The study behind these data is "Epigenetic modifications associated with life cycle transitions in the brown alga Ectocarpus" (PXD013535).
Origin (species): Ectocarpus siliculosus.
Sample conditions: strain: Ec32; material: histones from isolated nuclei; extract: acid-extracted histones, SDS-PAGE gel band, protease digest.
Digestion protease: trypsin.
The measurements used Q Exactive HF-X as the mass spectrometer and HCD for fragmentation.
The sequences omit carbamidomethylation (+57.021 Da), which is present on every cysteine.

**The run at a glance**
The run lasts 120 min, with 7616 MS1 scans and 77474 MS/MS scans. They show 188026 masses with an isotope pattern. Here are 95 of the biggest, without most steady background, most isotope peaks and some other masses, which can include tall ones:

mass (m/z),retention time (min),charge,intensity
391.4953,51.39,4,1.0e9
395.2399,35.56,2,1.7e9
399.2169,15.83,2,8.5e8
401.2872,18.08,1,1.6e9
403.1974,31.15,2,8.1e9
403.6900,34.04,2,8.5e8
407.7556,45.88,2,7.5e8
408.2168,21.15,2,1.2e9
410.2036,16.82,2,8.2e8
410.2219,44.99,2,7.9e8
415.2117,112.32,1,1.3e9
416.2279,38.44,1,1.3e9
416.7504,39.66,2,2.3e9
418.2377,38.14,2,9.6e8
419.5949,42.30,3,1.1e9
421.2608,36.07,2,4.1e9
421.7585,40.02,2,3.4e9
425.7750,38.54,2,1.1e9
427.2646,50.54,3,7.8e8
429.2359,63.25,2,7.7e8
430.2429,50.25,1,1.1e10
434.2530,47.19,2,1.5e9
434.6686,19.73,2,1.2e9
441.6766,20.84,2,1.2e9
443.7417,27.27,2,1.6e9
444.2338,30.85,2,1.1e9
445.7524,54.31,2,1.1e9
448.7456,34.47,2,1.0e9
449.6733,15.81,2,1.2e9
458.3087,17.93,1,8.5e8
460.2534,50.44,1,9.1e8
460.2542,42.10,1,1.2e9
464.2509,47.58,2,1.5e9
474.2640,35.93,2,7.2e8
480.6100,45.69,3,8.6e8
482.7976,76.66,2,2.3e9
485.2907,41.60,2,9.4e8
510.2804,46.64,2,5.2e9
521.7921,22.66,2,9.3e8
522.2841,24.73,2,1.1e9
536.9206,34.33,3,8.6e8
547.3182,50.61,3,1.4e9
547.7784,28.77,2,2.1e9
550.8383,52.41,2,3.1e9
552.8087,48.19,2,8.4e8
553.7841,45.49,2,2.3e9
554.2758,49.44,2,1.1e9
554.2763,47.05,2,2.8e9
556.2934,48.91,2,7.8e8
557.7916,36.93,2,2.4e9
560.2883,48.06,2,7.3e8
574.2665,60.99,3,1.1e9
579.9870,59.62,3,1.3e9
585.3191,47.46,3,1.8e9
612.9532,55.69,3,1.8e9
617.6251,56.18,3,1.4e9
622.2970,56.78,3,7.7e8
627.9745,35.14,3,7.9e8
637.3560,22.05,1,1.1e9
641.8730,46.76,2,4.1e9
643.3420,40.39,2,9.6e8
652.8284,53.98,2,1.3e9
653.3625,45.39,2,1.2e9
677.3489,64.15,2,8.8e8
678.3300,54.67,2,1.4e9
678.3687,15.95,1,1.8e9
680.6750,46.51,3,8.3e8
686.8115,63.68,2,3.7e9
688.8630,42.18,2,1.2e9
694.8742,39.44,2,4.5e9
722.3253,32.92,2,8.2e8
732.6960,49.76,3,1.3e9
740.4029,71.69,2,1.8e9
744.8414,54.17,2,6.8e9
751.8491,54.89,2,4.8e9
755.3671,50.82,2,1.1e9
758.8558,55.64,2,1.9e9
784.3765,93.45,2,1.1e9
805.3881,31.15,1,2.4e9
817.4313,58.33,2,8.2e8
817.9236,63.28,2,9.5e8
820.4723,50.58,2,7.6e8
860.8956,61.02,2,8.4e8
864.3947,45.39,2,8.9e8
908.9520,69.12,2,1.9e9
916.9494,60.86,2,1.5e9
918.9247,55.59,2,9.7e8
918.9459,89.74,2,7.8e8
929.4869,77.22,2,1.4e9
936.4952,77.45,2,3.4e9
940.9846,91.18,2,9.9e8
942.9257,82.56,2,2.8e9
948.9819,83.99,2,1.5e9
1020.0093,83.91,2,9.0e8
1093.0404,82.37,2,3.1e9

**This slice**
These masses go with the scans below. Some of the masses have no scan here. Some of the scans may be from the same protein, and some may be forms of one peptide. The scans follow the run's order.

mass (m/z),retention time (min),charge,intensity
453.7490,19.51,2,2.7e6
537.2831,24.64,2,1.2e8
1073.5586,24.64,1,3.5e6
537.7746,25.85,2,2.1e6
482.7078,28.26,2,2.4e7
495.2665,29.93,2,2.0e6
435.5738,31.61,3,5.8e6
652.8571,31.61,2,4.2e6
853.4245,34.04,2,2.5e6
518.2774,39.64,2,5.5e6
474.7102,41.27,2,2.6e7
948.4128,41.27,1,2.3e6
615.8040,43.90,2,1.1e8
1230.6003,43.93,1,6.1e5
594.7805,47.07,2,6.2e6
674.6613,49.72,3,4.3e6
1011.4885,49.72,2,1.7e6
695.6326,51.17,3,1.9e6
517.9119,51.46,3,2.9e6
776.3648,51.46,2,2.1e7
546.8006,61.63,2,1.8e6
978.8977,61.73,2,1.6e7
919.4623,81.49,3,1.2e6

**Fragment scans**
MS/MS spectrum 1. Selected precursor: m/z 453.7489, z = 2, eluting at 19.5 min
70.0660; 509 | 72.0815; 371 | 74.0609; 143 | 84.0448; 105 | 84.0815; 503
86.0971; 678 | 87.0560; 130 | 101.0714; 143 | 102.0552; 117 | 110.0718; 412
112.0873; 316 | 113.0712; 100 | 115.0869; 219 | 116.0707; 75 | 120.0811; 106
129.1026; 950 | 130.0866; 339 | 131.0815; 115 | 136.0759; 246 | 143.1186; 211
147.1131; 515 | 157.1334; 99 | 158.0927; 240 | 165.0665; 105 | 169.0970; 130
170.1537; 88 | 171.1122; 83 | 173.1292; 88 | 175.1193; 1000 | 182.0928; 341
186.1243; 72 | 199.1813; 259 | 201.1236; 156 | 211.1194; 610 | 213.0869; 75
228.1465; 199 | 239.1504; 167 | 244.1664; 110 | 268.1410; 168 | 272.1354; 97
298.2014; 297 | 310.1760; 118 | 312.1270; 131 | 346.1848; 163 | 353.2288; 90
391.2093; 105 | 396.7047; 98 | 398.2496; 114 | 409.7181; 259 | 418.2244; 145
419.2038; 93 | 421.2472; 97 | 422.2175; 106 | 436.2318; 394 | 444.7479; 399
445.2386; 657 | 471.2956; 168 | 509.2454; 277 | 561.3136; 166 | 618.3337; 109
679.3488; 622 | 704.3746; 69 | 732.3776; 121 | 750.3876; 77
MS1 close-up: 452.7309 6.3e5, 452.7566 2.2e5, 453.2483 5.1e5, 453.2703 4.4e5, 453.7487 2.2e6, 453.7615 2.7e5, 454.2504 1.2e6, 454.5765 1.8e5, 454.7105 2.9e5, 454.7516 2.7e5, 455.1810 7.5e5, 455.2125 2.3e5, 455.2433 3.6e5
Best hit: ARGIYGNR [near certain]
Protein: Imm downregulated 23 (Esi_0085_0010, D7G7Q2)
Peaks accounted for:
  86.0971 L/I immonium
  87.0560 N immonium
  112.0873 R-NH3 immonium
  136.0759 Y immonium
  143.1186 int GI-CO
  158.0927 y(1)-NH3+
  171.1122 int GI
  175.1193 y(1)+
  211.1194 b(2)-NH3+
  228.1465 b(2)+
  268.1410 b(3)-NH3+
  272.1354 y(2)-NH3+
  346.1848 y(3)+
  398.2496 b(4)+
  409.7181 y(7)-NH3++
  418.2244 y(7)++
  444.7479 p-H2O++
  445.2386 p-NH3++
  509.2454 y(4)+
  561.3136 b(5)+
  618.3337 b(6)+
  679.3488 y(6)+
  732.3776 b(7)+

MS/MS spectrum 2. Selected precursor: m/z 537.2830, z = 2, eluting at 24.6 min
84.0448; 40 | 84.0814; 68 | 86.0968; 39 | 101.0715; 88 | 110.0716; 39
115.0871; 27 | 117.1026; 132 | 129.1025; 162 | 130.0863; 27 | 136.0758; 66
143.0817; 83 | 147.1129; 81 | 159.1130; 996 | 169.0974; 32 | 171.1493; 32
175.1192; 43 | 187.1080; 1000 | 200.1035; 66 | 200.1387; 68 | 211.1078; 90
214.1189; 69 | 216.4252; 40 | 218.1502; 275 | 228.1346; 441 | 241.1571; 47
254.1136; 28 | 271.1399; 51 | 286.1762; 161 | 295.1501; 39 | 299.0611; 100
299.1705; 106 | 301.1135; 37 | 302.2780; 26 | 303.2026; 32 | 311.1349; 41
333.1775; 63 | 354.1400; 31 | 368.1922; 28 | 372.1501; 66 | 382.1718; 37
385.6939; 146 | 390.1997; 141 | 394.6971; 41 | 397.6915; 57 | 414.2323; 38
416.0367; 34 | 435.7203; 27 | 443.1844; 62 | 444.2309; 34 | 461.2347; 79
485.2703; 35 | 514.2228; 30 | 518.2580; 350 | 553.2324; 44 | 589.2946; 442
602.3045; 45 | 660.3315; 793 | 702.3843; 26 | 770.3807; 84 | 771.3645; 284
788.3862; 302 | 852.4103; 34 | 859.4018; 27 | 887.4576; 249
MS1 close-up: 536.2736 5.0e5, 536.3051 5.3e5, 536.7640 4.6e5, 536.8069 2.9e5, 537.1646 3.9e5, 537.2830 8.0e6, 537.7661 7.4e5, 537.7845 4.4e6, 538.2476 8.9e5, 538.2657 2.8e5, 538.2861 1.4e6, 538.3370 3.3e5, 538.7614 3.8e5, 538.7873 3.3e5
Best hit: SVVQAAGAGDAK [near certain]
Protein: Imm downregulated 23 (Esi_0085_0010, D7G7Q2)
Peaks accounted for:
  84.0448 Q-NH3 immonium
  84.0814 K-NH3 immonium
  101.0715 Q immonium
  115.0871 int AA-CO
  129.1025 y(1)-H2O+
  130.0863 y(1)-NH3+
  143.0817 int AA
  147.1129 y(1)+
  159.1130 a(2)+
  169.0974 b(2)-H2O+
  187.1080 b(2)+
  200.1035 int QA
  200.1387 y(2)-H2O+
  218.1502 y(2)+
  228.1346 int VQ
  271.1399 int QAA
  286.1762 b(3)+
  295.1501 y(7)++
  299.1705 int VQA
  301.1135 int GAGD
  333.1775 y(3)+
  385.6939 y(9)-H2O++
  390.1997 y(4)+
  394.6971 y(9)++
  414.2323 b(4)+
  435.7203 y(10)-NH3++
  444.2309 y(10)++
  461.2347 y(5)+
  485.2703 b(5)+
  518.2580 y(6)+
  589.2946 y(7)+
  660.3315 y(8)+
  770.3807 y(9)-H2O+
  771.3645 y(9)-NH3+
  788.3862 y(9)+
  887.4576 y(10)+

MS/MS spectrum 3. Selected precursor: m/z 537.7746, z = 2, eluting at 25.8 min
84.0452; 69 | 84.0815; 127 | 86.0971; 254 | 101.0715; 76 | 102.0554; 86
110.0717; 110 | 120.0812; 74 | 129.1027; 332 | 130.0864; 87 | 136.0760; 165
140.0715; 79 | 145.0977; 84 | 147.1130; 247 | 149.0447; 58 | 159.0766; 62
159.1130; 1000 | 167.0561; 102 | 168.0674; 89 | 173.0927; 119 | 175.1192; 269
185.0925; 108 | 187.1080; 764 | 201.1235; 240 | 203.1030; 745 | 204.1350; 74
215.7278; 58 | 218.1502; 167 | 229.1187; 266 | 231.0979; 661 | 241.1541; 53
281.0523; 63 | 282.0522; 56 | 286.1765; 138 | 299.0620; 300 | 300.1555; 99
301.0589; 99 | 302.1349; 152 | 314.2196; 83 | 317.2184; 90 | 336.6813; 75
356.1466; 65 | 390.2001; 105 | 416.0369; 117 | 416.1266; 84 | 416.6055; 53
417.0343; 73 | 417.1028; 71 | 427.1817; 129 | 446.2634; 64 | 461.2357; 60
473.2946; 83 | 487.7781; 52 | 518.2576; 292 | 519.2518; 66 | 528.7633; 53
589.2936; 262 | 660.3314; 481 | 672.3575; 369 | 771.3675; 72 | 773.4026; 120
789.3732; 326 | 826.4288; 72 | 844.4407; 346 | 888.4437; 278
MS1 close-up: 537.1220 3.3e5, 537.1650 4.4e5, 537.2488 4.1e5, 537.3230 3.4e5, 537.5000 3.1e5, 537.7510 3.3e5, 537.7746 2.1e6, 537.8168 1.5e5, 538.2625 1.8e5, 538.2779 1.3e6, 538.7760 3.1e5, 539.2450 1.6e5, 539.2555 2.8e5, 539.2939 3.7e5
Compared with scan 2, this peptide measures about 0.98 Da heavier. Recurring here: that scan's b(3)+, y(1)+, y(2)+, y(4)+, y(5)+, y(6)+, y(7)+ and y(8)+. Shifted by that mass: scan 2's y(9)+ to 789.3732, y(10)+ to 888.4437.
Best hit: SVVQ[Deamidated]AAGAGDAK [near certain]
Protein: Imm downregulated 23 (Esi_0085_0010, D7G7Q2)
Peaks accounted for:
  84.0815 K-NH3 immonium
  129.1027 y(1)-H2O+
  130.0864 y(1)-NH3+
  147.1130 y(1)+
  159.1130 a(2)+
  187.1080 b(2)+
  201.1235 y(2)-NH3+
  218.1502 y(2)+
  286.1765 b(3)+
  300.1555 int VQ[Deamidated]A
  390.2001 y(4)+
  461.2357 y(5)+
  518.2576 y(6)+
  589.2936 y(7)+
  660.3314 y(8)+
  771.3675 y(9)-H2O+
  789.3732 y(9)+
  888.4437 y(10)+

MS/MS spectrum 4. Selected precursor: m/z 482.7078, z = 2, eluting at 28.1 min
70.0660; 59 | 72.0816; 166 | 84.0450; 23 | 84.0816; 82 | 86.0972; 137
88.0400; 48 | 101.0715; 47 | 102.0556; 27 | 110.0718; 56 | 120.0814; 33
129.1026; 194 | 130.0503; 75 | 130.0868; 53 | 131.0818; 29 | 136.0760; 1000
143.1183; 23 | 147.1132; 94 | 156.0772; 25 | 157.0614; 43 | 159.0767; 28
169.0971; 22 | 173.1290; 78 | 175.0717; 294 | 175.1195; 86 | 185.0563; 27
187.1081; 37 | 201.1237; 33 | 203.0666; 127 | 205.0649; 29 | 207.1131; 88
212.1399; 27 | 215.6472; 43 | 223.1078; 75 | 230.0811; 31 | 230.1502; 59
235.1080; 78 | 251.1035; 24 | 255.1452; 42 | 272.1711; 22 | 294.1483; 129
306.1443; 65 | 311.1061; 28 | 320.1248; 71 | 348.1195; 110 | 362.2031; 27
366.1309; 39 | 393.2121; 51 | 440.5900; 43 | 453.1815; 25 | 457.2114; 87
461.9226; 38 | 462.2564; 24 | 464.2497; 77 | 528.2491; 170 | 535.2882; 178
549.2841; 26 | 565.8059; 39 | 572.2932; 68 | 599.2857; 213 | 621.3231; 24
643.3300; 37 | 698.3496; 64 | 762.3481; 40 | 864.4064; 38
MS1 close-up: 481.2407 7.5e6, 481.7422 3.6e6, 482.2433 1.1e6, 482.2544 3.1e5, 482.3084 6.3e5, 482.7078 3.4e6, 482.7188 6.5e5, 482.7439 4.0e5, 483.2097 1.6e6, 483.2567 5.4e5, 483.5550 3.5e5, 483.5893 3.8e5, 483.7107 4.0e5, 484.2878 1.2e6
Best hit: DSYAAYM[Oxidation]K [near certain]
Protein: Imm downregulated 23 (Esi_0085_0010, D7G7Q2)
Peaks accounted for:
  84.0816 K-NH3 immonium
  88.0400 a(1)+
  129.1026 y(1)-H2O+
  130.0868 y(1)-NH3+
  136.0760 Y immonium
  147.1132 y(1)+
  175.0717 a(2)+
  185.0563 b(2)-H2O+
  203.0666 b(2)+
  207.1131 int YA-CO
  223.1078 int SY-CO
  230.1502 y(2)-CH4SO+
  235.1080 int YA
  251.1035 int SY
  294.1483 y(2)+
  306.1443 int YAA
  311.1061 int YM[Oxidation]
  348.1195 b(3)-H2O+
  366.1309 b(3)+
  393.2121 y(3)-CH4SO+
  453.1815 int AAYM[Oxidation]
  457.2114 y(3)+
  464.2497 y(4)-CH4SO+
  528.2491 y(4)+
  535.2882 y(5)-CH4SO+
  599.2857 y(5)+
  698.3496 y(6)-CH4SO+
  762.3481 y(6)+

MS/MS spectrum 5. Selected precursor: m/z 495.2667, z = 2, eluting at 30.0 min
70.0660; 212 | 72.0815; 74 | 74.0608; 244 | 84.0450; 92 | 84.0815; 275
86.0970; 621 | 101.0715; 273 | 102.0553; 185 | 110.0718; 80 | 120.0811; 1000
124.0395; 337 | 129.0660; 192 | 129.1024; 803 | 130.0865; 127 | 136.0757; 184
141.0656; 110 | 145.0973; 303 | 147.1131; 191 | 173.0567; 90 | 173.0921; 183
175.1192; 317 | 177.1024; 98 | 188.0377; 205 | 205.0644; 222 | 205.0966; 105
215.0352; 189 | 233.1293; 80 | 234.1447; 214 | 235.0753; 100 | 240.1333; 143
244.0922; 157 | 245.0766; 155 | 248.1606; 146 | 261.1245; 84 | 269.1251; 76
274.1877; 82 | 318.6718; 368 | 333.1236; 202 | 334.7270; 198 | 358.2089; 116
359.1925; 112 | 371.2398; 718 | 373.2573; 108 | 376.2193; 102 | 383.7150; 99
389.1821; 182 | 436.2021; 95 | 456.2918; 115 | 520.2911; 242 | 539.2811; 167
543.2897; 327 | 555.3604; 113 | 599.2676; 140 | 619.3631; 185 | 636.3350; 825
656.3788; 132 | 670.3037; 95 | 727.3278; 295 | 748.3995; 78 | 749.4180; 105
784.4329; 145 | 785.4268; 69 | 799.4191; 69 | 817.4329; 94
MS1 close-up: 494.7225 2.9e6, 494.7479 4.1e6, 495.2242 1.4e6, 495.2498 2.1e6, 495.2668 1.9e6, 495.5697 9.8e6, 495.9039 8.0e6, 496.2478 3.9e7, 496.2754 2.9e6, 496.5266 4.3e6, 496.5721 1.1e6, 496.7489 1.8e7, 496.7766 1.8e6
Best hit: TADGAALVSGK [toss-up]
Protein: DJ-1/PfpI domain-containing protein (Esi_0000_0632, D8LBT2), if the peptide is right
Peaks accounted for:
  72.0815 V immonium
  74.0608 a(1)+
  84.0815 K-NH3 immonium
  86.0970 L/I immonium
  129.1024 y(1)-H2O+
  130.0865 y(1)-NH3+
  145.0973 a(2)+
  147.1131 y(1)+
  173.0921 b(2)+
  799.4191 y(9)-H2O+
  817.4329 y(9)+
Looks chimeric with: AGDEVM[Oxidation]VVR, 2+, precursor 496.25. Ions: b(2)+ 129.0660, y(1)+ 175.1192, b(3)+ 244.0922, y(2)+ 274.1877, y(3)+ 373.2573, y(4)+ 520.2911, y(5)+ 619.3631, y(6)+ 748.3995

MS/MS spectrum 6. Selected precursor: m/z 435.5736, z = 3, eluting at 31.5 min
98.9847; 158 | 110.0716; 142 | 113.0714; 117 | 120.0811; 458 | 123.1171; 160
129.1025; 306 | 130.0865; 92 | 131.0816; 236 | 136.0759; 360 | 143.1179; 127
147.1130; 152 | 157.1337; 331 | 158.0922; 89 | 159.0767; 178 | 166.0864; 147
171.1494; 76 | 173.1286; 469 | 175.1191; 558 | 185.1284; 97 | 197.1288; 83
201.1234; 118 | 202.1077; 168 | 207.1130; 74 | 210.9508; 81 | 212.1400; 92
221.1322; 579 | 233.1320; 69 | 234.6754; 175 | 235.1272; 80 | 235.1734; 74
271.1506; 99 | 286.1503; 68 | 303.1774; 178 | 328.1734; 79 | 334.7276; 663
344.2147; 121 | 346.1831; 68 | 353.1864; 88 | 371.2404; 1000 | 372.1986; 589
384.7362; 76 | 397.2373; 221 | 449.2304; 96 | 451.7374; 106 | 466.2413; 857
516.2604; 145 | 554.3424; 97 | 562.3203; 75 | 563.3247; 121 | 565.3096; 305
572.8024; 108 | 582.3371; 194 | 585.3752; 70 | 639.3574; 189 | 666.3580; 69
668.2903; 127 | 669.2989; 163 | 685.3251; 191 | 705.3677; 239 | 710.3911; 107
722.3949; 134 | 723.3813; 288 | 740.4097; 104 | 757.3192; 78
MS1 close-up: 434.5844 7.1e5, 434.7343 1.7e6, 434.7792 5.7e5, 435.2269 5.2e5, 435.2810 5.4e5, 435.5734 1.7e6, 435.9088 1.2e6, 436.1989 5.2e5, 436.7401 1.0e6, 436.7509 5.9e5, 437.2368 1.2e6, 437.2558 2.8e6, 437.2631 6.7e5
Best hit: NRTPLGTVYQR [near certain]
Protein: Imm downregulated 23 (Esi_0085_0010, D7G7Q2)
Peaks accounted for:
  136.0759 Y immonium
  158.0922 y(1)-NH3+
  175.1191 y(1)+
  235.1272 b(4)++
  271.1506 b(2)+
  286.1503 y(2)-NH3+
  303.1774 y(2)+
  353.1864 y(6)-H2O++
  372.1986 b(3)+
  466.2413 y(3)+
  554.3424 a(5)+
  565.3096 y(4)+
  582.3371 b(5)+
  639.3574 b(6)+
  666.3580 y(5)+
  705.3677 y(6)-H2O+
  722.3949 b(7)-H2O+
  723.3813 y(6)+
  740.4097 b(7)+

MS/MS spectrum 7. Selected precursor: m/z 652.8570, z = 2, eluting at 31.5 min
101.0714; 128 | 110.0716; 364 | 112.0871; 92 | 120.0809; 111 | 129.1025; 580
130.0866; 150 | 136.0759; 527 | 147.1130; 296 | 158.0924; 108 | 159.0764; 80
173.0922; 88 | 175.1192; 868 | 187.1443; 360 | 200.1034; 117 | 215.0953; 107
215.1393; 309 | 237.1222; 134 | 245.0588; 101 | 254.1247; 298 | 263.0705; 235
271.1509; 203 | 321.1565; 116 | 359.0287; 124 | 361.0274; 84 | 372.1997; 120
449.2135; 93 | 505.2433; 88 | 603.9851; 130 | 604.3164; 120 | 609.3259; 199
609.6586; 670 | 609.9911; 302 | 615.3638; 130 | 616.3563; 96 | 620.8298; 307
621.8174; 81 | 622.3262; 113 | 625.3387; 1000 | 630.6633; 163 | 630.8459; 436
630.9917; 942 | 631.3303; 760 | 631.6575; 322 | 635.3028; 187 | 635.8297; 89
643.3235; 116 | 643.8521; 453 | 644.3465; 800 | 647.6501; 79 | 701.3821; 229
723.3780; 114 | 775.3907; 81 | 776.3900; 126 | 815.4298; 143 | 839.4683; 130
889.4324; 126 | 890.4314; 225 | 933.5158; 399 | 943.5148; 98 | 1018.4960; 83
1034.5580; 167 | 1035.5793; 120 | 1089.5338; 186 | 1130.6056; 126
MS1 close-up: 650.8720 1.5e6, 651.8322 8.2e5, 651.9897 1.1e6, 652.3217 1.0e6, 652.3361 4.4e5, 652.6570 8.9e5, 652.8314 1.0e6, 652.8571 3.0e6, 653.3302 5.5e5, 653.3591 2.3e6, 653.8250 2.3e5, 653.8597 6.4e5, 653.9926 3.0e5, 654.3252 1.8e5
Same neutral mass as scan 6, in a different charge state and at about the same time. The peaks in common include scan 6's b(2)+, b(3)+, y(1)+ and y(6)+.
Best hit: NRTPLGTVYQR [near certain]
Protein: Imm downregulated 23 (Esi_0085_0010, D7G7Q2)
Peaks accounted for:
  101.0714 Q immonium
  112.0871 R-NH3 immonium
  136.0759 Y immonium
  158.0924 y(1)-NH3+
  175.1192 y(1)+
  254.1247 b(2)-NH3+
  271.1509 b(2)+
  372.1997 b(3)+
  449.2135 y(3)-NH3+
  622.3262 b(6)-NH3+
  643.8521 p-H2O++
  644.3465 p-NH3++
  723.3780 y(6)+
  839.4683 b(8)+
  933.5158 y(8)+
  1034.5580 y(9)+
  1130.6056 b(10)+

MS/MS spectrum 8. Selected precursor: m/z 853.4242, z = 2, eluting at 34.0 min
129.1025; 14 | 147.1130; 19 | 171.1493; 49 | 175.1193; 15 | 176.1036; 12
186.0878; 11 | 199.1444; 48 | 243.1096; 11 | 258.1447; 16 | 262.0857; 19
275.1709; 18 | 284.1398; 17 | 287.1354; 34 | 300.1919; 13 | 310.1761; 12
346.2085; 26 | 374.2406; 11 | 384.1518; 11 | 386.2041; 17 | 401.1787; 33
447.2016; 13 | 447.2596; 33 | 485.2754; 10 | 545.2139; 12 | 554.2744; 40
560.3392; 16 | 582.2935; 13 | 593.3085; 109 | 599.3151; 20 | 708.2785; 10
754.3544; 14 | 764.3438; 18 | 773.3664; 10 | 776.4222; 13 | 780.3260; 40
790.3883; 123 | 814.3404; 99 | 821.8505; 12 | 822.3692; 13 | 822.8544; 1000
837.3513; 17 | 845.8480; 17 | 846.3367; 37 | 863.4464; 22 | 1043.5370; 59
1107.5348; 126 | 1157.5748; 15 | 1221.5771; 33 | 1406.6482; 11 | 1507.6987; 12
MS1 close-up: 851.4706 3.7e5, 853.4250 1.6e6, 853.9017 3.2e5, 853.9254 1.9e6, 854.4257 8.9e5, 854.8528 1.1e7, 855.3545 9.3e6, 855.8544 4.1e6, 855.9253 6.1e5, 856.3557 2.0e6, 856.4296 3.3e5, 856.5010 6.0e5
Best hit: VVTGQNPM[Oxidation]SSELTAQK [near certain]
Protein: DJ-1/PfpI domain-containing protein (Esi_0000_0632, D8LBT2)
Peaks accounted for:
  129.1025 y(1)-H2O+
  147.1130 y(1)+
  171.1493 a(2)+
  199.1444 b(2)+
  258.1447 y(2)-NH3+
  275.1709 y(2)+
  287.1354 int TGQ
  300.1919 b(3)+
  346.2085 y(3)+
  386.2041 int VTGQ
  401.1787 int TGQN
  447.2596 y(4)+
  485.2754 b(5)+
  554.2744 y(10)++
  560.3392 y(5)+
  582.2935 b(6)-NH3+
  599.3151 b(6)+
  754.3544 y(14)++
  776.4222 y(7)+
  863.4464 y(8)+
  1043.5370 y(10)-CH4SO+
  1107.5348 y(10)+
  1157.5748 y(11)-CH4SO+
  1221.5771 y(11)+
  1406.6482 y(13)+
  1507.6987 y(14)+

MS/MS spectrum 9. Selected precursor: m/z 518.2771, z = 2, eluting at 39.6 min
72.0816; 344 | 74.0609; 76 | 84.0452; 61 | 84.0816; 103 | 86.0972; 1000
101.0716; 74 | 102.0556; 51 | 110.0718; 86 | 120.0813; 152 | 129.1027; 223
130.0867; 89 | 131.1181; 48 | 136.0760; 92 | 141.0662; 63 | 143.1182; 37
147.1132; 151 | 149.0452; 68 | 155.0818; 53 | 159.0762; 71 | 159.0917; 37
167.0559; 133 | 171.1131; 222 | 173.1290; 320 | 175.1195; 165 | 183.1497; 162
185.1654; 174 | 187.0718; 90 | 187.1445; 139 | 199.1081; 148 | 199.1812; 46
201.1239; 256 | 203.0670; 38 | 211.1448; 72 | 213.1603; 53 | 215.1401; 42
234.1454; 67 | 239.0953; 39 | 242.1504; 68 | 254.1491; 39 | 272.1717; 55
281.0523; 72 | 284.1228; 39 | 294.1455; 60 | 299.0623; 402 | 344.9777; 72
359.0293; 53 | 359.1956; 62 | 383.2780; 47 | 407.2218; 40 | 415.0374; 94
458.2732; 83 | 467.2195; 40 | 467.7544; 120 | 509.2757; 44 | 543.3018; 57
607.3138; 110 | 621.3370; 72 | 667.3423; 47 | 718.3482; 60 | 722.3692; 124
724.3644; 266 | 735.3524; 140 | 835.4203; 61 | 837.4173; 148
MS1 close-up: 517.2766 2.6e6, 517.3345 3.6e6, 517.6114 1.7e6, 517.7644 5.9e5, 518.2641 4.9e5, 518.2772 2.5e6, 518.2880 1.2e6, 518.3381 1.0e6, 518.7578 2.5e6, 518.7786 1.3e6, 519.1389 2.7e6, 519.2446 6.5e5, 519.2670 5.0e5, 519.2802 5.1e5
Best hit: TPLGTVYQ[Deamidated]R [very likely]
Protein: Imm downregulated 23 (Esi_0085_0010, D7G7Q2)
Peaks accounted for:
  72.0816 V immonium
  74.0609 a(1)+
  86.0972 L/I immonium
  136.0760 Y immonium
  171.1131 a(2)+
  175.1195 y(1)+
  199.1081 b(2)+
  467.7544 y(8)++
  509.2757 p-H2O++
  667.3423 y(5)+
  724.3644 y(6)+

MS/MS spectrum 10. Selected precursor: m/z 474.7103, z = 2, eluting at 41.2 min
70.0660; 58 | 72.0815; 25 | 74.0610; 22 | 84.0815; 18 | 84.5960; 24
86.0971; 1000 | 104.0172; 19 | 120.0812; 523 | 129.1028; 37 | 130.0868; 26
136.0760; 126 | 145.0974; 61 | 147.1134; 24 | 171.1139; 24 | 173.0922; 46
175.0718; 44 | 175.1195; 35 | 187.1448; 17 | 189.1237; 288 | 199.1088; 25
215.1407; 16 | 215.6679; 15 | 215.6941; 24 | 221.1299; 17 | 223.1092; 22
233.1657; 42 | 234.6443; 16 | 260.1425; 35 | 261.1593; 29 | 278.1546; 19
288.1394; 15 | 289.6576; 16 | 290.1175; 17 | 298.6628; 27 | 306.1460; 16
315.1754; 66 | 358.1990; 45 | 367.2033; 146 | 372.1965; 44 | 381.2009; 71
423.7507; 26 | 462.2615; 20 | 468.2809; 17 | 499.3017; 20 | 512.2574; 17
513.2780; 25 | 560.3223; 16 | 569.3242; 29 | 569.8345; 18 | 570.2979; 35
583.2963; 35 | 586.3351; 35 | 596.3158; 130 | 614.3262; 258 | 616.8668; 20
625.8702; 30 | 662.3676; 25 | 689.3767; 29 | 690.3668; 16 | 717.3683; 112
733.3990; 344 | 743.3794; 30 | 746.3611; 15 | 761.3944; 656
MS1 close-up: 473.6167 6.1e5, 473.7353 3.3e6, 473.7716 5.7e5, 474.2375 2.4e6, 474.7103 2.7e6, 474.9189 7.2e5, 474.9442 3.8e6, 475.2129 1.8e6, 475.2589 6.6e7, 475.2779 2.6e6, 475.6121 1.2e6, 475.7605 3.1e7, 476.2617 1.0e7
Against scan 4, this peptide measures about 16.00 Da lighter. Recurring here: that scan's y(1)+. Moved by the same mass: that scan's y(2)+ to 278.1546, y(4)+ to 512.2574, y(5)+ to 583.2963, y(6)+ to 746.3611.
Best hit: DSYAAYMK [very likely]
Protein: Imm downregulated 23 (Esi_0085_0010, D7G7Q2)
Peaks accounted for:
  84.0815 K-NH3 immonium
  129.1028 y(1)-H2O+
  130.0868 y(1)-NH3+
  136.0760 Y immonium
  147.1134 y(1)+
  175.0718 a(2)+
  260.1425 y(2)-H2O+
  278.1546 y(2)+
  512.2574 y(4)+
  583.2963 y(5)+
  746.3611 y(6)+

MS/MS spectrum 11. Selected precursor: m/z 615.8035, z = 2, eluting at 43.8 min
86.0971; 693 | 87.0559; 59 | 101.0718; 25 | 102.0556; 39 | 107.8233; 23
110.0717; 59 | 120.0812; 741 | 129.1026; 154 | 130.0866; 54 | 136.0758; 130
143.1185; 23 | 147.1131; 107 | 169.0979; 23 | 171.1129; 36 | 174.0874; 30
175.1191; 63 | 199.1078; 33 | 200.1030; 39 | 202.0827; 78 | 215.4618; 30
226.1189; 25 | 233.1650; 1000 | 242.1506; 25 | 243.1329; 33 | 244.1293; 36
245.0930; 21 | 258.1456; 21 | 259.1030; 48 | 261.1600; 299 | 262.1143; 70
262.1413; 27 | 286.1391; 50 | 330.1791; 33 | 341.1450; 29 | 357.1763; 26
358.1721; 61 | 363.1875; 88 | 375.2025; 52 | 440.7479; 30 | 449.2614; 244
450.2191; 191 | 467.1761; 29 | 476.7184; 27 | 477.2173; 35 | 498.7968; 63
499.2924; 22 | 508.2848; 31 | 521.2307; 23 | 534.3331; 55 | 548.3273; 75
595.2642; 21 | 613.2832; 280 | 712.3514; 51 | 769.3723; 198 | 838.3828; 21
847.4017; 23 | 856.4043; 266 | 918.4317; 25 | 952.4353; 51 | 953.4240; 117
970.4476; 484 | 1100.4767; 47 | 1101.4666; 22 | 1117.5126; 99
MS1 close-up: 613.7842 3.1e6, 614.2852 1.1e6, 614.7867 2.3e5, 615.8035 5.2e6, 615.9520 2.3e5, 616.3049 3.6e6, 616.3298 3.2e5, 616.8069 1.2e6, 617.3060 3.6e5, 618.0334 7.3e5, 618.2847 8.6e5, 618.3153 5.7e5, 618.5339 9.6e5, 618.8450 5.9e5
Best hit: LFNSGVYSTDK [near certain]
Protein: Imm downregulated 23 (Esi_0085_0010, D7G7Q2)
Peaks accounted for:
  86.0971 L/I immonium
  87.0559 N immonium
  120.0812 F immonium
  129.1026 y(1)-H2O+
  130.0866 y(1)-NH3+
  136.0758 Y immonium
  147.1131 y(1)+
  174.0874 int NS-CO
  202.0827 int NS
  233.1650 a(2)+
  244.1293 y(2)-H2O+
  259.1030 int NSG
  261.1600 b(2)+
  262.1413 y(2)+
  358.1721 b(3)-NH3+
  363.1875 y(3)+
  375.2025 b(3)+
  450.2191 y(4)+
  467.1761 int YSTD
  476.7184 y(9)-H2O++
  477.2173 y(9)-NH3++
  613.2832 y(5)+
  712.3514 y(6)+
  769.3723 y(7)+
  856.4043 y(8)+
  952.4353 b(9)-NH3+
  953.4240 y(9)-NH3+
  970.4476 y(9)+
  1117.5126 y(10)+

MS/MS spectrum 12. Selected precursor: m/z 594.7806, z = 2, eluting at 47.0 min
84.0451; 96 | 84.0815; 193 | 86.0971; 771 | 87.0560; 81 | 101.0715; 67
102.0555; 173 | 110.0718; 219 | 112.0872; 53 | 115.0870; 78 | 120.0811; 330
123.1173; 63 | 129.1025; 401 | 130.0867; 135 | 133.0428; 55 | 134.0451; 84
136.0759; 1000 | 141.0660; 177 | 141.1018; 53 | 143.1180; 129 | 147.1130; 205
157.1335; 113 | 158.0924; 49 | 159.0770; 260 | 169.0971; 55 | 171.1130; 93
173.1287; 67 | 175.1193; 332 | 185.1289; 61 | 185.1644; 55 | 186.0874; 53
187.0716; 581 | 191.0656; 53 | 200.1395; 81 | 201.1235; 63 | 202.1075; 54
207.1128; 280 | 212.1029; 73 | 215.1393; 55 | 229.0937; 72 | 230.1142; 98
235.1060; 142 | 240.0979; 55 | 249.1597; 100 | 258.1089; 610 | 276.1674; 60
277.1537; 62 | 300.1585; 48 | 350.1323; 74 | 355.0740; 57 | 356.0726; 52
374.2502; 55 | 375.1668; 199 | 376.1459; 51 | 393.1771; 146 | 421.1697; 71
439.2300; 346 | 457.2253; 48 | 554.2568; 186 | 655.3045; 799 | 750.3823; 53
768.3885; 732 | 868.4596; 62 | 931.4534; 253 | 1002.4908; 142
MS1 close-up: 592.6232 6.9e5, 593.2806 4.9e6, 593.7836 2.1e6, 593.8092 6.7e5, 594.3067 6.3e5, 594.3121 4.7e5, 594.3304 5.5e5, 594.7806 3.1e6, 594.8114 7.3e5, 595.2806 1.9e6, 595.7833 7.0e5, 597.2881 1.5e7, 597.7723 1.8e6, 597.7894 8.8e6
Best hit: ADAYLTDYTR [near certain]
Protein: DJ-1/PfpI domain-containing protein (Esi_0000_0632, D8LBT2)
Peaks accounted for:
  86.0971 L/I immonium
  112.0872 R-NH3 immonium
  136.0759 Y immonium
  158.0924 y(1)-NH3+
  159.0770 a(2)+
  175.1193 y(1)+
  187.0716 b(2)+
  207.1128 int AY-CO
  215.1393 int LT
  230.1142 a(3)+
  235.1060 int AY
  240.0979 b(3)-H2O+
  249.1597 int YL-CO
  258.1089 b(3)+
  276.1674 y(2)+
  277.1537 int YL
  350.1323 int DAY
  393.1771 a(4)+
  421.1697 b(4)+
  439.2300 y(3)+
  457.2253 y(7)-H2O++
  554.2568 y(4)+
  655.3045 y(5)+
  750.3823 y(6)-H2O+
  768.3885 y(6)+
  931.4534 y(7)+
  1002.4908 y(8)+

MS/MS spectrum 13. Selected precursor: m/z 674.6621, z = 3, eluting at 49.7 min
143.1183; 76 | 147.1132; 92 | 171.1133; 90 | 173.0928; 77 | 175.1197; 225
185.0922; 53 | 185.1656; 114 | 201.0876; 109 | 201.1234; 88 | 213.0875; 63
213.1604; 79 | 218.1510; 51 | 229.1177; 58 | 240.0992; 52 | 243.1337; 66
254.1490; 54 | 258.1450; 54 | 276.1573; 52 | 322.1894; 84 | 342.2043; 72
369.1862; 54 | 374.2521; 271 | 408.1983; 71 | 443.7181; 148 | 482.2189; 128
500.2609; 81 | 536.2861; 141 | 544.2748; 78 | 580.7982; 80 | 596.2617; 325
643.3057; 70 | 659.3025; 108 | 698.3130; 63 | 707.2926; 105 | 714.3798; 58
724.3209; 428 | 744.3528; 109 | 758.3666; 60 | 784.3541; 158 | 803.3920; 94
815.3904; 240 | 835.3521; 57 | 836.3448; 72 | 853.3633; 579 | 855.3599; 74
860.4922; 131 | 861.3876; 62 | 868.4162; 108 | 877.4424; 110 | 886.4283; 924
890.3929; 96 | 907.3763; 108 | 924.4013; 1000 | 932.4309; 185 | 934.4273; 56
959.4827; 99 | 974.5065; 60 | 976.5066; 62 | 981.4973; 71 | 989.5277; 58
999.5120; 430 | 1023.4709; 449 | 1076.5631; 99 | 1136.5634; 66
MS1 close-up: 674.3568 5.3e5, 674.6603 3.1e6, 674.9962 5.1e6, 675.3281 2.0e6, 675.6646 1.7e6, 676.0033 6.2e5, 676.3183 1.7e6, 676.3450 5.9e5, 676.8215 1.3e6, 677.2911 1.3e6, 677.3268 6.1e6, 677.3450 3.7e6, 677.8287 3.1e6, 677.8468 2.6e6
Best hit: GAVDKGDTAAIVAEQNCFR [near certain]
Protein: Imm downregulated 23 (Esi_0085_0010, D7G7Q2)
Peaks accounted for:
  143.1183 int AV-CO
  171.1133 int AV
  173.0928 int TA
  175.1197 y(1)+
  185.1656 int IV-CO
  201.0876 int AE
  213.1604 int IV
  322.1894 y(2)+
  408.1983 b(9)++
  443.7181 b(10)++
  482.2189 y(3)+
  500.2609 b(11)++
  596.2617 y(4)+
  643.3057 b(7)+
  707.2926 y(5)-NH3+
  724.3209 y(5)+
  744.3528 b(8)+
  815.3904 b(9)+
  835.3521 y(6)-H2O+
  836.3448 y(6)-NH3+
  853.3633 y(6)+
  868.4162 b(10)-H2O+
  886.4283 b(10)+
  907.3763 y(7)-NH3+
  924.4013 y(7)+
  981.4973 b(11)-H2O+
  999.5120 b(11)+
  1023.4709 y(8)+
  1136.5634 y(9)+

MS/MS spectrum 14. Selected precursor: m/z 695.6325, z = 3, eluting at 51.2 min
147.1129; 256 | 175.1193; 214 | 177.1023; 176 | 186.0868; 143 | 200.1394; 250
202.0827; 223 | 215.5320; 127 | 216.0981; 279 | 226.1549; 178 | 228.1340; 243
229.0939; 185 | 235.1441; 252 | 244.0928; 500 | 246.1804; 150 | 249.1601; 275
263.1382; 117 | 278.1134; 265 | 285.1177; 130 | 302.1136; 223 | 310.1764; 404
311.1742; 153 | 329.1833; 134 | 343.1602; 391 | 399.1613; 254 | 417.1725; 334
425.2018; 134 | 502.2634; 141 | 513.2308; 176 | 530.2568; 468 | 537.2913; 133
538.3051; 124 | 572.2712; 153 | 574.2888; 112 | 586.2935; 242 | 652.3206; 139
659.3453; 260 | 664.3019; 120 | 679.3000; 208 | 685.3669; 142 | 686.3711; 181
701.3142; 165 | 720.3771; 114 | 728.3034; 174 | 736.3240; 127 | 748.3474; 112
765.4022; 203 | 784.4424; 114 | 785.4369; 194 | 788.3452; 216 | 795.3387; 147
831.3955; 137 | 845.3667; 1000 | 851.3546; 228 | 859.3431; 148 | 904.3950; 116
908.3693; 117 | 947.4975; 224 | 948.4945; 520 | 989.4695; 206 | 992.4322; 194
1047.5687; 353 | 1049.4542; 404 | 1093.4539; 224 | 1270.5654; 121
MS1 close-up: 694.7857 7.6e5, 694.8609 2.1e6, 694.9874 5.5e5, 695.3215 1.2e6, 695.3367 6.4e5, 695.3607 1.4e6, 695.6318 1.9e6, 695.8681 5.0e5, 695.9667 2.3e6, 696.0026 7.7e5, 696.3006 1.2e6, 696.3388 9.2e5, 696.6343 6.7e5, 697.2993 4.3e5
Best hit: KSGYN[Deamidated]GAGDGQGFGSEFDYK [very likely]
Protein: Imm downregulated 23 (Esi_0085_0010, D7G7Q2)
Peaks accounted for:
  147.1129 y(1)+
  186.0868 int GAG
  244.0928 int N[Deamidated]GA
  310.1764 y(2)+
  417.1725 b(9)-H2O++
  425.2018 y(3)+
  572.2712 y(4)+
  679.3000 b(7)+
  701.3142 y(5)+
  736.3240 b(8)+
  788.3452 y(6)+
  845.3667 y(7)+
  851.3546 b(9)+
  908.3693 b(10)+
  992.4322 y(8)+
  1049.4542 y(9)+
  1093.4539 b(12)+

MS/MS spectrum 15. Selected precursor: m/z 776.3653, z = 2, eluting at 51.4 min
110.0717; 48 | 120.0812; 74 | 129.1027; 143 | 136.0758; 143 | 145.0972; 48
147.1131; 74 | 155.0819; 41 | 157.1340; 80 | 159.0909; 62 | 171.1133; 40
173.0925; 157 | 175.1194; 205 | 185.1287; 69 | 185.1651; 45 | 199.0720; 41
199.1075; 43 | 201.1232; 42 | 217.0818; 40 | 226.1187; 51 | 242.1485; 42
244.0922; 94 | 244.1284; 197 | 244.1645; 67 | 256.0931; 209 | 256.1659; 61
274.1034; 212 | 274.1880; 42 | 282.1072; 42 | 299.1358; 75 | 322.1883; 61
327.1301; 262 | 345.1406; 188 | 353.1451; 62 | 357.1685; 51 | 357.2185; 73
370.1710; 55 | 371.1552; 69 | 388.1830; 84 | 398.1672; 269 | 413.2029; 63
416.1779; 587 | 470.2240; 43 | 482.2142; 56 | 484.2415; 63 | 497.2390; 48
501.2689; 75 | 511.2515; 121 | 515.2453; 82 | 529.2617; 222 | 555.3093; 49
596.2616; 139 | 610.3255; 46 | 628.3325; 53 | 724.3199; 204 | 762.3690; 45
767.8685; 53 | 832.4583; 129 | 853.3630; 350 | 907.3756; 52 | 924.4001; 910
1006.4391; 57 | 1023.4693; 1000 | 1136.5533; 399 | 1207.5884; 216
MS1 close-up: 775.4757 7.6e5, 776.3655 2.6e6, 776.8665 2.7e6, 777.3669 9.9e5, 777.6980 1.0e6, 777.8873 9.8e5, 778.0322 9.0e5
Relative to scan 13, the neutral mass is about 470.25 Da lighter. Shared peaks include scan 13's y(2)+, y(3)+, y(4)+, y(5)+, y(6)+, y(7)+, y(8)+ and y(9)+. Shifted by that mass: scan 13's b(8)+ to 274.1034 (b(3)+ here), b(9)+ to 345.1406 (b(4)+ here), b(10)+ to 416.1779 (b(5)+ here), b(11)+ to 529.2617 (b(6)+ here).
Best hit: GDTAAIVAEQNCFR [near certain]
Protein: Imm downregulated 23 (Esi_0085_0010, D7G7Q2)
Peaks accounted for:
  120.0812 F immonium
  145.0972 int TA-CO
  155.0819 int TA-H2O
  157.1340 int AI-CO
  171.1133 int VA
  173.0925 int TA
  175.1194 y(1)+
  185.1287 int AI
  199.0720 int DT-H2O
  217.0818 int DT
  226.1187 int TAA-H2O
  244.1284 int TAA
  256.0931 b(3)-H2O+
  256.1659 int AAI
  274.1034 b(3)+
  322.1883 y(2)+
  327.1301 b(4)-H2O+
  345.1406 b(4)+
  388.1830 a(5)+
  398.1672 b(5)-H2O+
  416.1779 b(5)+
  482.2142 y(3)+
  501.2689 a(6)+
  511.2515 b(6)-H2O+
  529.2617 b(6)+
  596.2616 y(4)+
  610.3255 b(7)-H2O+
  628.3325 b(7)+
  724.3199 y(5)+
  853.3630 y(6)+
  907.3756 y(7)-NH3+
  924.4001 y(7)+
  1006.4391 y(8)-NH3+
  1023.4693 y(8)+
  1136.5533 y(9)+
  1207.5884 y(10)+

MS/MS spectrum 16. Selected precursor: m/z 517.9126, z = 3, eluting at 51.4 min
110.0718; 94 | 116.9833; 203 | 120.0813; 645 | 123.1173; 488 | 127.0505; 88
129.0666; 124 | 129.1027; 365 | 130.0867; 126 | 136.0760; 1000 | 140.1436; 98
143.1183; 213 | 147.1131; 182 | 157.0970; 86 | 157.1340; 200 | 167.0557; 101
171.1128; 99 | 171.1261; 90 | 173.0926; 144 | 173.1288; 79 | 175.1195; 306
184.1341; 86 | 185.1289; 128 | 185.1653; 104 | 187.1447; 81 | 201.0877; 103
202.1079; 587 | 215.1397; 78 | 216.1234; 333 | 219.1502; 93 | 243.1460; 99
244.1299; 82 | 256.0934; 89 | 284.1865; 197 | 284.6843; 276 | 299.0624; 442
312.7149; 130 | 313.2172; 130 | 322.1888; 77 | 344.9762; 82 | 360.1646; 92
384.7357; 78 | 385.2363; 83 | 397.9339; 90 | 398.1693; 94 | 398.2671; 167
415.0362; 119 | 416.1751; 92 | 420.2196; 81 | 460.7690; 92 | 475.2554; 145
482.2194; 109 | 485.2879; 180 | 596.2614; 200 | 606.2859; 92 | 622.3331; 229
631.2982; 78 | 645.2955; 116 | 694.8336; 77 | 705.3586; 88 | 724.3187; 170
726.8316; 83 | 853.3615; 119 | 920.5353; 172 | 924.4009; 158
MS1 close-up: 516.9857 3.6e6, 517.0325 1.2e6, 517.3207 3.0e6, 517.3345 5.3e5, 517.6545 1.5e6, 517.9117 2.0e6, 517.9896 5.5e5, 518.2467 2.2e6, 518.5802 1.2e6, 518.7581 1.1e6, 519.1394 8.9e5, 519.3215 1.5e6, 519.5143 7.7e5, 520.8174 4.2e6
Same neutral mass as scan 15, in a different charge state and at about the same time. Recurring here: scan 15's b(5)+, y(1)+, y(2)+, y(3)+, y(4)+, y(5)+, y(6)+ and y(7)+.
Best hit: GDTAAIVAEQNCFR [near certain]
Protein: Imm downregulated 23 (Esi_0085_0010, D7G7Q2)
Peaks accounted for:
  120.0813 F immonium
  175.1195 y(1)+
  256.0934 b(3)-H2O+
  322.1888 y(2)+
  398.1693 b(5)-H2O+
  416.1751 b(5)+
  482.2194 y(3)+
  596.2614 y(4)+
  631.2982 y(11)-NH3++
  724.3187 y(5)+
  853.3615 y(6)+
  924.4009 y(7)+

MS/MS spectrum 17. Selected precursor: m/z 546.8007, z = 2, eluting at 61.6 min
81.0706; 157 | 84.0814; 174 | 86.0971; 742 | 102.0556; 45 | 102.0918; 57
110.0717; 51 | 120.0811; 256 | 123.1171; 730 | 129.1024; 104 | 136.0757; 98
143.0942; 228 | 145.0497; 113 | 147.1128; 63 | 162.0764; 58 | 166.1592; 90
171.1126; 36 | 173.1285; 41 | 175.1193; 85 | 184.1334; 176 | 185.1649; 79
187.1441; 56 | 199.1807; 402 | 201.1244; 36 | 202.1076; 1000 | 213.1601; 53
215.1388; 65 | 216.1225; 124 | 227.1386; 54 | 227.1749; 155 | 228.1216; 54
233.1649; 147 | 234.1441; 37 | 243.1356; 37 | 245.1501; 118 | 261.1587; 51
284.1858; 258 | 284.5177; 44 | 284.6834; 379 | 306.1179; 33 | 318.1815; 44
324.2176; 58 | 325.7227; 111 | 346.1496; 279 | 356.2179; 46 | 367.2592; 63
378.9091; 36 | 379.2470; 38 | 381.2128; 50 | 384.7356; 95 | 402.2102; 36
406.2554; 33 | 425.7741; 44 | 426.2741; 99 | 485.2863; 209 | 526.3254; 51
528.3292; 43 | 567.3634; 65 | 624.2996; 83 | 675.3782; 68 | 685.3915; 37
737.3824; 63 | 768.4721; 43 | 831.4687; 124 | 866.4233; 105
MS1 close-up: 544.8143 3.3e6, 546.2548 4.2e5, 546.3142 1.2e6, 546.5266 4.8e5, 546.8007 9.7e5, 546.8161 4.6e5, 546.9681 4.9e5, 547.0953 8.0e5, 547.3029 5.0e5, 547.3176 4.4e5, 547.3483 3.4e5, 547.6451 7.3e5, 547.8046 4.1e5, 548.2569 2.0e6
Best hit: LIELGADFSK [near certain]
Protein: DJ-1/PfpI domain-containing protein (Esi_0000_0632, D8LBT2)
Peaks accounted for:
  84.0814 K-NH3 immonium
  86.0971 L/I immonium
  102.0556 E immonium
  120.0811 F immonium
  129.1024 y(1)-H2O+
  147.1128 y(1)+
  199.1807 a(2)+
  227.1749 b(2)+
  234.1441 y(2)+
  356.2179 b(3)+
  381.2128 y(3)+
  526.3254 b(5)+
  624.2996 y(6)+
  737.3824 y(7)+
  866.4233 y(8)+

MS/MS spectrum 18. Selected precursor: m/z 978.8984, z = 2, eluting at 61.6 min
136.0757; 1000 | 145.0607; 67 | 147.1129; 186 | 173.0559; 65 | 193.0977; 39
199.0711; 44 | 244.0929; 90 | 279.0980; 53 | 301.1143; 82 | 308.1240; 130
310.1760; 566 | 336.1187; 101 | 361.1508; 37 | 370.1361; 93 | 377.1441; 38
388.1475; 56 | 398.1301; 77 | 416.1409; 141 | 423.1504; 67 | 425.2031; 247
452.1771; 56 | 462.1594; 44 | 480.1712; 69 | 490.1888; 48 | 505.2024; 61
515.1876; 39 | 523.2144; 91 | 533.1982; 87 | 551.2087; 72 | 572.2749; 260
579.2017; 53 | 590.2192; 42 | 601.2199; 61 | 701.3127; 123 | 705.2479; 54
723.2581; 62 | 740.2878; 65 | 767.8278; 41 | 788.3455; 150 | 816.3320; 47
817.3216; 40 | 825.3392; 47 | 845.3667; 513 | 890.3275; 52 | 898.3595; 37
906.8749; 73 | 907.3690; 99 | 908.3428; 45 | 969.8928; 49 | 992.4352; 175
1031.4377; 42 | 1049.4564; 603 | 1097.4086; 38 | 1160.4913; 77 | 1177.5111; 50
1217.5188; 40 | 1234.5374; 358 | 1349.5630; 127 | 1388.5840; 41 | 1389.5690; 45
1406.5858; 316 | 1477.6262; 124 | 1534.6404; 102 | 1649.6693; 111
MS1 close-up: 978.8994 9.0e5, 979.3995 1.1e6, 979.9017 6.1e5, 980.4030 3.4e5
Compared with scan 14, the neutral mass is about 128.09 Da lighter. Shared peaks include scan 14's y(2)+, y(3)+, y(4)+, y(5)+, y(6)+, y(7)+, y(8)+ and y(9)+. Moved by the same mass: scan 14's b(7)+ to 551.2087 (b(6)+ here), b(9)+ to 723.2581 (b(8)+ here).
Best hit: SGYN[Deamidated]GAGDGQGFGSEFDYK [near certain]
Protein: Imm downregulated 23 (Esi_0085_0010, D7G7Q2)
Peaks accounted for:
  136.0757 Y immonium
  145.0607 b(2)+
  147.1129 y(1)+
  173.0559 int N[Deamidated]G
  244.0929 int N[Deamidated]GA
  279.0980 int YN[Deamidated]
  301.1143 int DGQ
  308.1240 b(3)+
  310.1760 y(2)+
  336.1187 int GYN[Deamidated]
  423.1504 b(4)+
  425.2031 y(3)+
  452.1771 a(5)+
  462.1594 b(5)-H2O+
  480.1712 b(5)+
  523.2144 a(6)+
  533.1982 b(6)-H2O+
  551.2087 b(6)+
  572.2749 y(4)+
  590.2192 b(7)-H2O+
  701.3127 y(5)+
  705.2479 b(8)-H2O+
  723.2581 b(8)+
  767.8278 y(15)++
  788.3455 y(6)+
  816.3320 y(16)-H2O++
  825.3392 y(16)++
  845.3667 y(7)+
  890.3275 b(10)-H2O+
  898.3595 y(17)-NH3++
  906.8749 y(17)++
  907.3690 y(17)++ iso1
  908.3428 b(10)+
  969.8928 p-H2O++
  992.4352 y(8)+
  1031.4377 y(9)-H2O+
  1049.4564 y(9)+
  1160.4913 y(10)-NH3+
  1177.5111 y(10)+
  1217.5188 y(11)-NH3+
  1234.5374 y(11)+
  1349.5630 y(12)+
  1388.5840 y(13)-H2O+
  1389.5690 y(13)-NH3+
  1406.5858 y(13)+
  1477.6262 y(14)+
  1534.6404 y(15)+
  1649.6693 y(16)+

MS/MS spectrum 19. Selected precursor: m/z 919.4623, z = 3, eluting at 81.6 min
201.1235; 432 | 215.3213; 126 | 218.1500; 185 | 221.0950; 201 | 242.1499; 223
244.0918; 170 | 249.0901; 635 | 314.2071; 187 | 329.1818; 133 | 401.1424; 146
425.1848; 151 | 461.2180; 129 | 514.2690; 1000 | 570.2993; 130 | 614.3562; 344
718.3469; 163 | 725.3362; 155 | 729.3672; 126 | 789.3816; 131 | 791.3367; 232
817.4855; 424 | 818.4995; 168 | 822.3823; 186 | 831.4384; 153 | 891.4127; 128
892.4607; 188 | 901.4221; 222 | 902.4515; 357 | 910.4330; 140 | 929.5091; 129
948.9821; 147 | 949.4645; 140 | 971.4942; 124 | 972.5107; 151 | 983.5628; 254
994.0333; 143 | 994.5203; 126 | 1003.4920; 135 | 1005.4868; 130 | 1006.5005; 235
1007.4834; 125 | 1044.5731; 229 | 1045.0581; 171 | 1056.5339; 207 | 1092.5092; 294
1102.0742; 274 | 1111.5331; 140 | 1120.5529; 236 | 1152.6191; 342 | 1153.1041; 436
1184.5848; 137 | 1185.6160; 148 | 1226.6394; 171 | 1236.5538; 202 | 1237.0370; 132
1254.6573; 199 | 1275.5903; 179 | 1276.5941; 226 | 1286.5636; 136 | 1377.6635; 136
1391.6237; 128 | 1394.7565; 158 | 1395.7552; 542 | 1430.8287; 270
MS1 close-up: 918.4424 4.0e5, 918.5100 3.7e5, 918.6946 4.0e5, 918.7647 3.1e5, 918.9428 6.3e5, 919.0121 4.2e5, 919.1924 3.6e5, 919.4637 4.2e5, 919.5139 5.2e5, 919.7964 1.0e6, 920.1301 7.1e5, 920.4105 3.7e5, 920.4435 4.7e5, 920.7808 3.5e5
Best hit: M[Oxidation]TGFTDTEEAQVGLTDKVPFLLEAK [very likely]
Protein: DJ-1/PfpI domain-containing protein (Esi_0000_0632, D8LBT2)
Peaks accounted for:
  201.1235 y(2)-NH3+
  218.1500 y(2)+
  221.0950 a(2)+
  249.0901 b(2)+
  329.1818 y(3)-H2O+
  817.4855 y(7)+
  929.5091 y(17)++
  994.0333 y(18)++
  1044.5731 y(19)++
  1092.5092 b(20)++
  1102.0742 y(20)++
  1152.6191 y(21)++
  1254.6573 y(23)++
  1430.8287 y(13)+

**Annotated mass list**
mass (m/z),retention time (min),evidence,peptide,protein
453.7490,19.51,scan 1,ARGIYGNR,Imm downregulated 23 (D7G7Q2)
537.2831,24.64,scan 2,SVVQAAGAGDAK,Imm downregulated 23 (D7G7Q2)
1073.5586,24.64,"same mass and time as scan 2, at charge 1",SVVQAAGAGDAK,Imm downregulated 23 (D7G7Q2)
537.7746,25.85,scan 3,SVVQ[Deamidated]AAGAGDAK,Imm downregulated 23 (D7G7Q2)
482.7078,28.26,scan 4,DSYAAYM[Oxidation]K,Imm downregulated 23 (D7G7Q2)
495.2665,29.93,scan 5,TADGAALVSGK (uncertain),"DJ-1/PfpI domain-containing protein (D8LBT2), if the peptide is right"
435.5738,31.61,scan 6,NRTPLGTVYQR,Imm downregulated 23 (D7G7Q2)
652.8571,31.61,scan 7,NRTPLGTVYQR,Imm downregulated 23 (D7G7Q2)
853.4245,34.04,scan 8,VVTGQNPM[Oxidation]SSELTAQK,DJ-1/PfpI domain-containing protein (D8LBT2)
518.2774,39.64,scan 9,TPLGTVYQ[Deamidated]R,Imm downregulated 23 (D7G7Q2)
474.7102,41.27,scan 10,DSYAAYMK,Imm downregulated 23 (D7G7Q2)
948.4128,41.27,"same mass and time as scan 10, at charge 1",DSYAAYMK,Imm downregulated 23 (D7G7Q2)
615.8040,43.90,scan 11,LFNSGVYSTDK,Imm downregulated 23 (D7G7Q2)
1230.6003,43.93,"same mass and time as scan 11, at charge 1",LFNSGVYSTDK,Imm downregulated 23 (D7G7Q2)
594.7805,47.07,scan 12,ADAYLTDYTR,DJ-1/PfpI domain-containing protein (D8LBT2)
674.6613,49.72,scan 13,GAVDKGDTAAIVAEQNCFR,Imm downregulated 23 (D7G7Q2)
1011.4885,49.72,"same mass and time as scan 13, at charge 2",GAVDKGDTAAIVAEQNCFR,Imm downregulated 23 (D7G7Q2)
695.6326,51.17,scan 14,KSGYN[Deamidated]GAGDGQGFGSEFDYK,Imm downregulated 23 (D7G7Q2)
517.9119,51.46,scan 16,GDTAAIVAEQNCFR,Imm downregulated 23 (D7G7Q2)
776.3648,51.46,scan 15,GDTAAIVAEQNCFR,Imm downregulated 23 (D7G7Q2)
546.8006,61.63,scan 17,LIELGADFSK,DJ-1/PfpI domain-containing protein (D8LBT2)
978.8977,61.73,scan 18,SGYN[Deamidated]GAGDGQGFGSEFDYK,Imm downregulated 23 (D7G7Q2)
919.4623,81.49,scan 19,M[Oxidation]TGFTDTEEAQVGLTDKVPFLLEAK,DJ-1/PfpI domain-containing protein (D8LBT2)

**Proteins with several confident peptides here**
- Scans 1, 2, 3, 4, 6, 7, 9, 10, 11, 13, 14, 15, 16 and 18: 10 peptides of Imm downregulated 23 (Esi_0085_0010, D7G7Q2). These scans cover residues 81-88, 94-123, 135-146, 150-157 and 162-192 of its 192 residues.
- Scans 8, 12, 17 and 19: 4 peptides of DJ-1/PfpI domain-containing protein (Esi_0000_0632, D8LBT2). These scans cover residues 58-67, 155-189 and 203-218 of its 227 residues. Scan 5 may belong here too.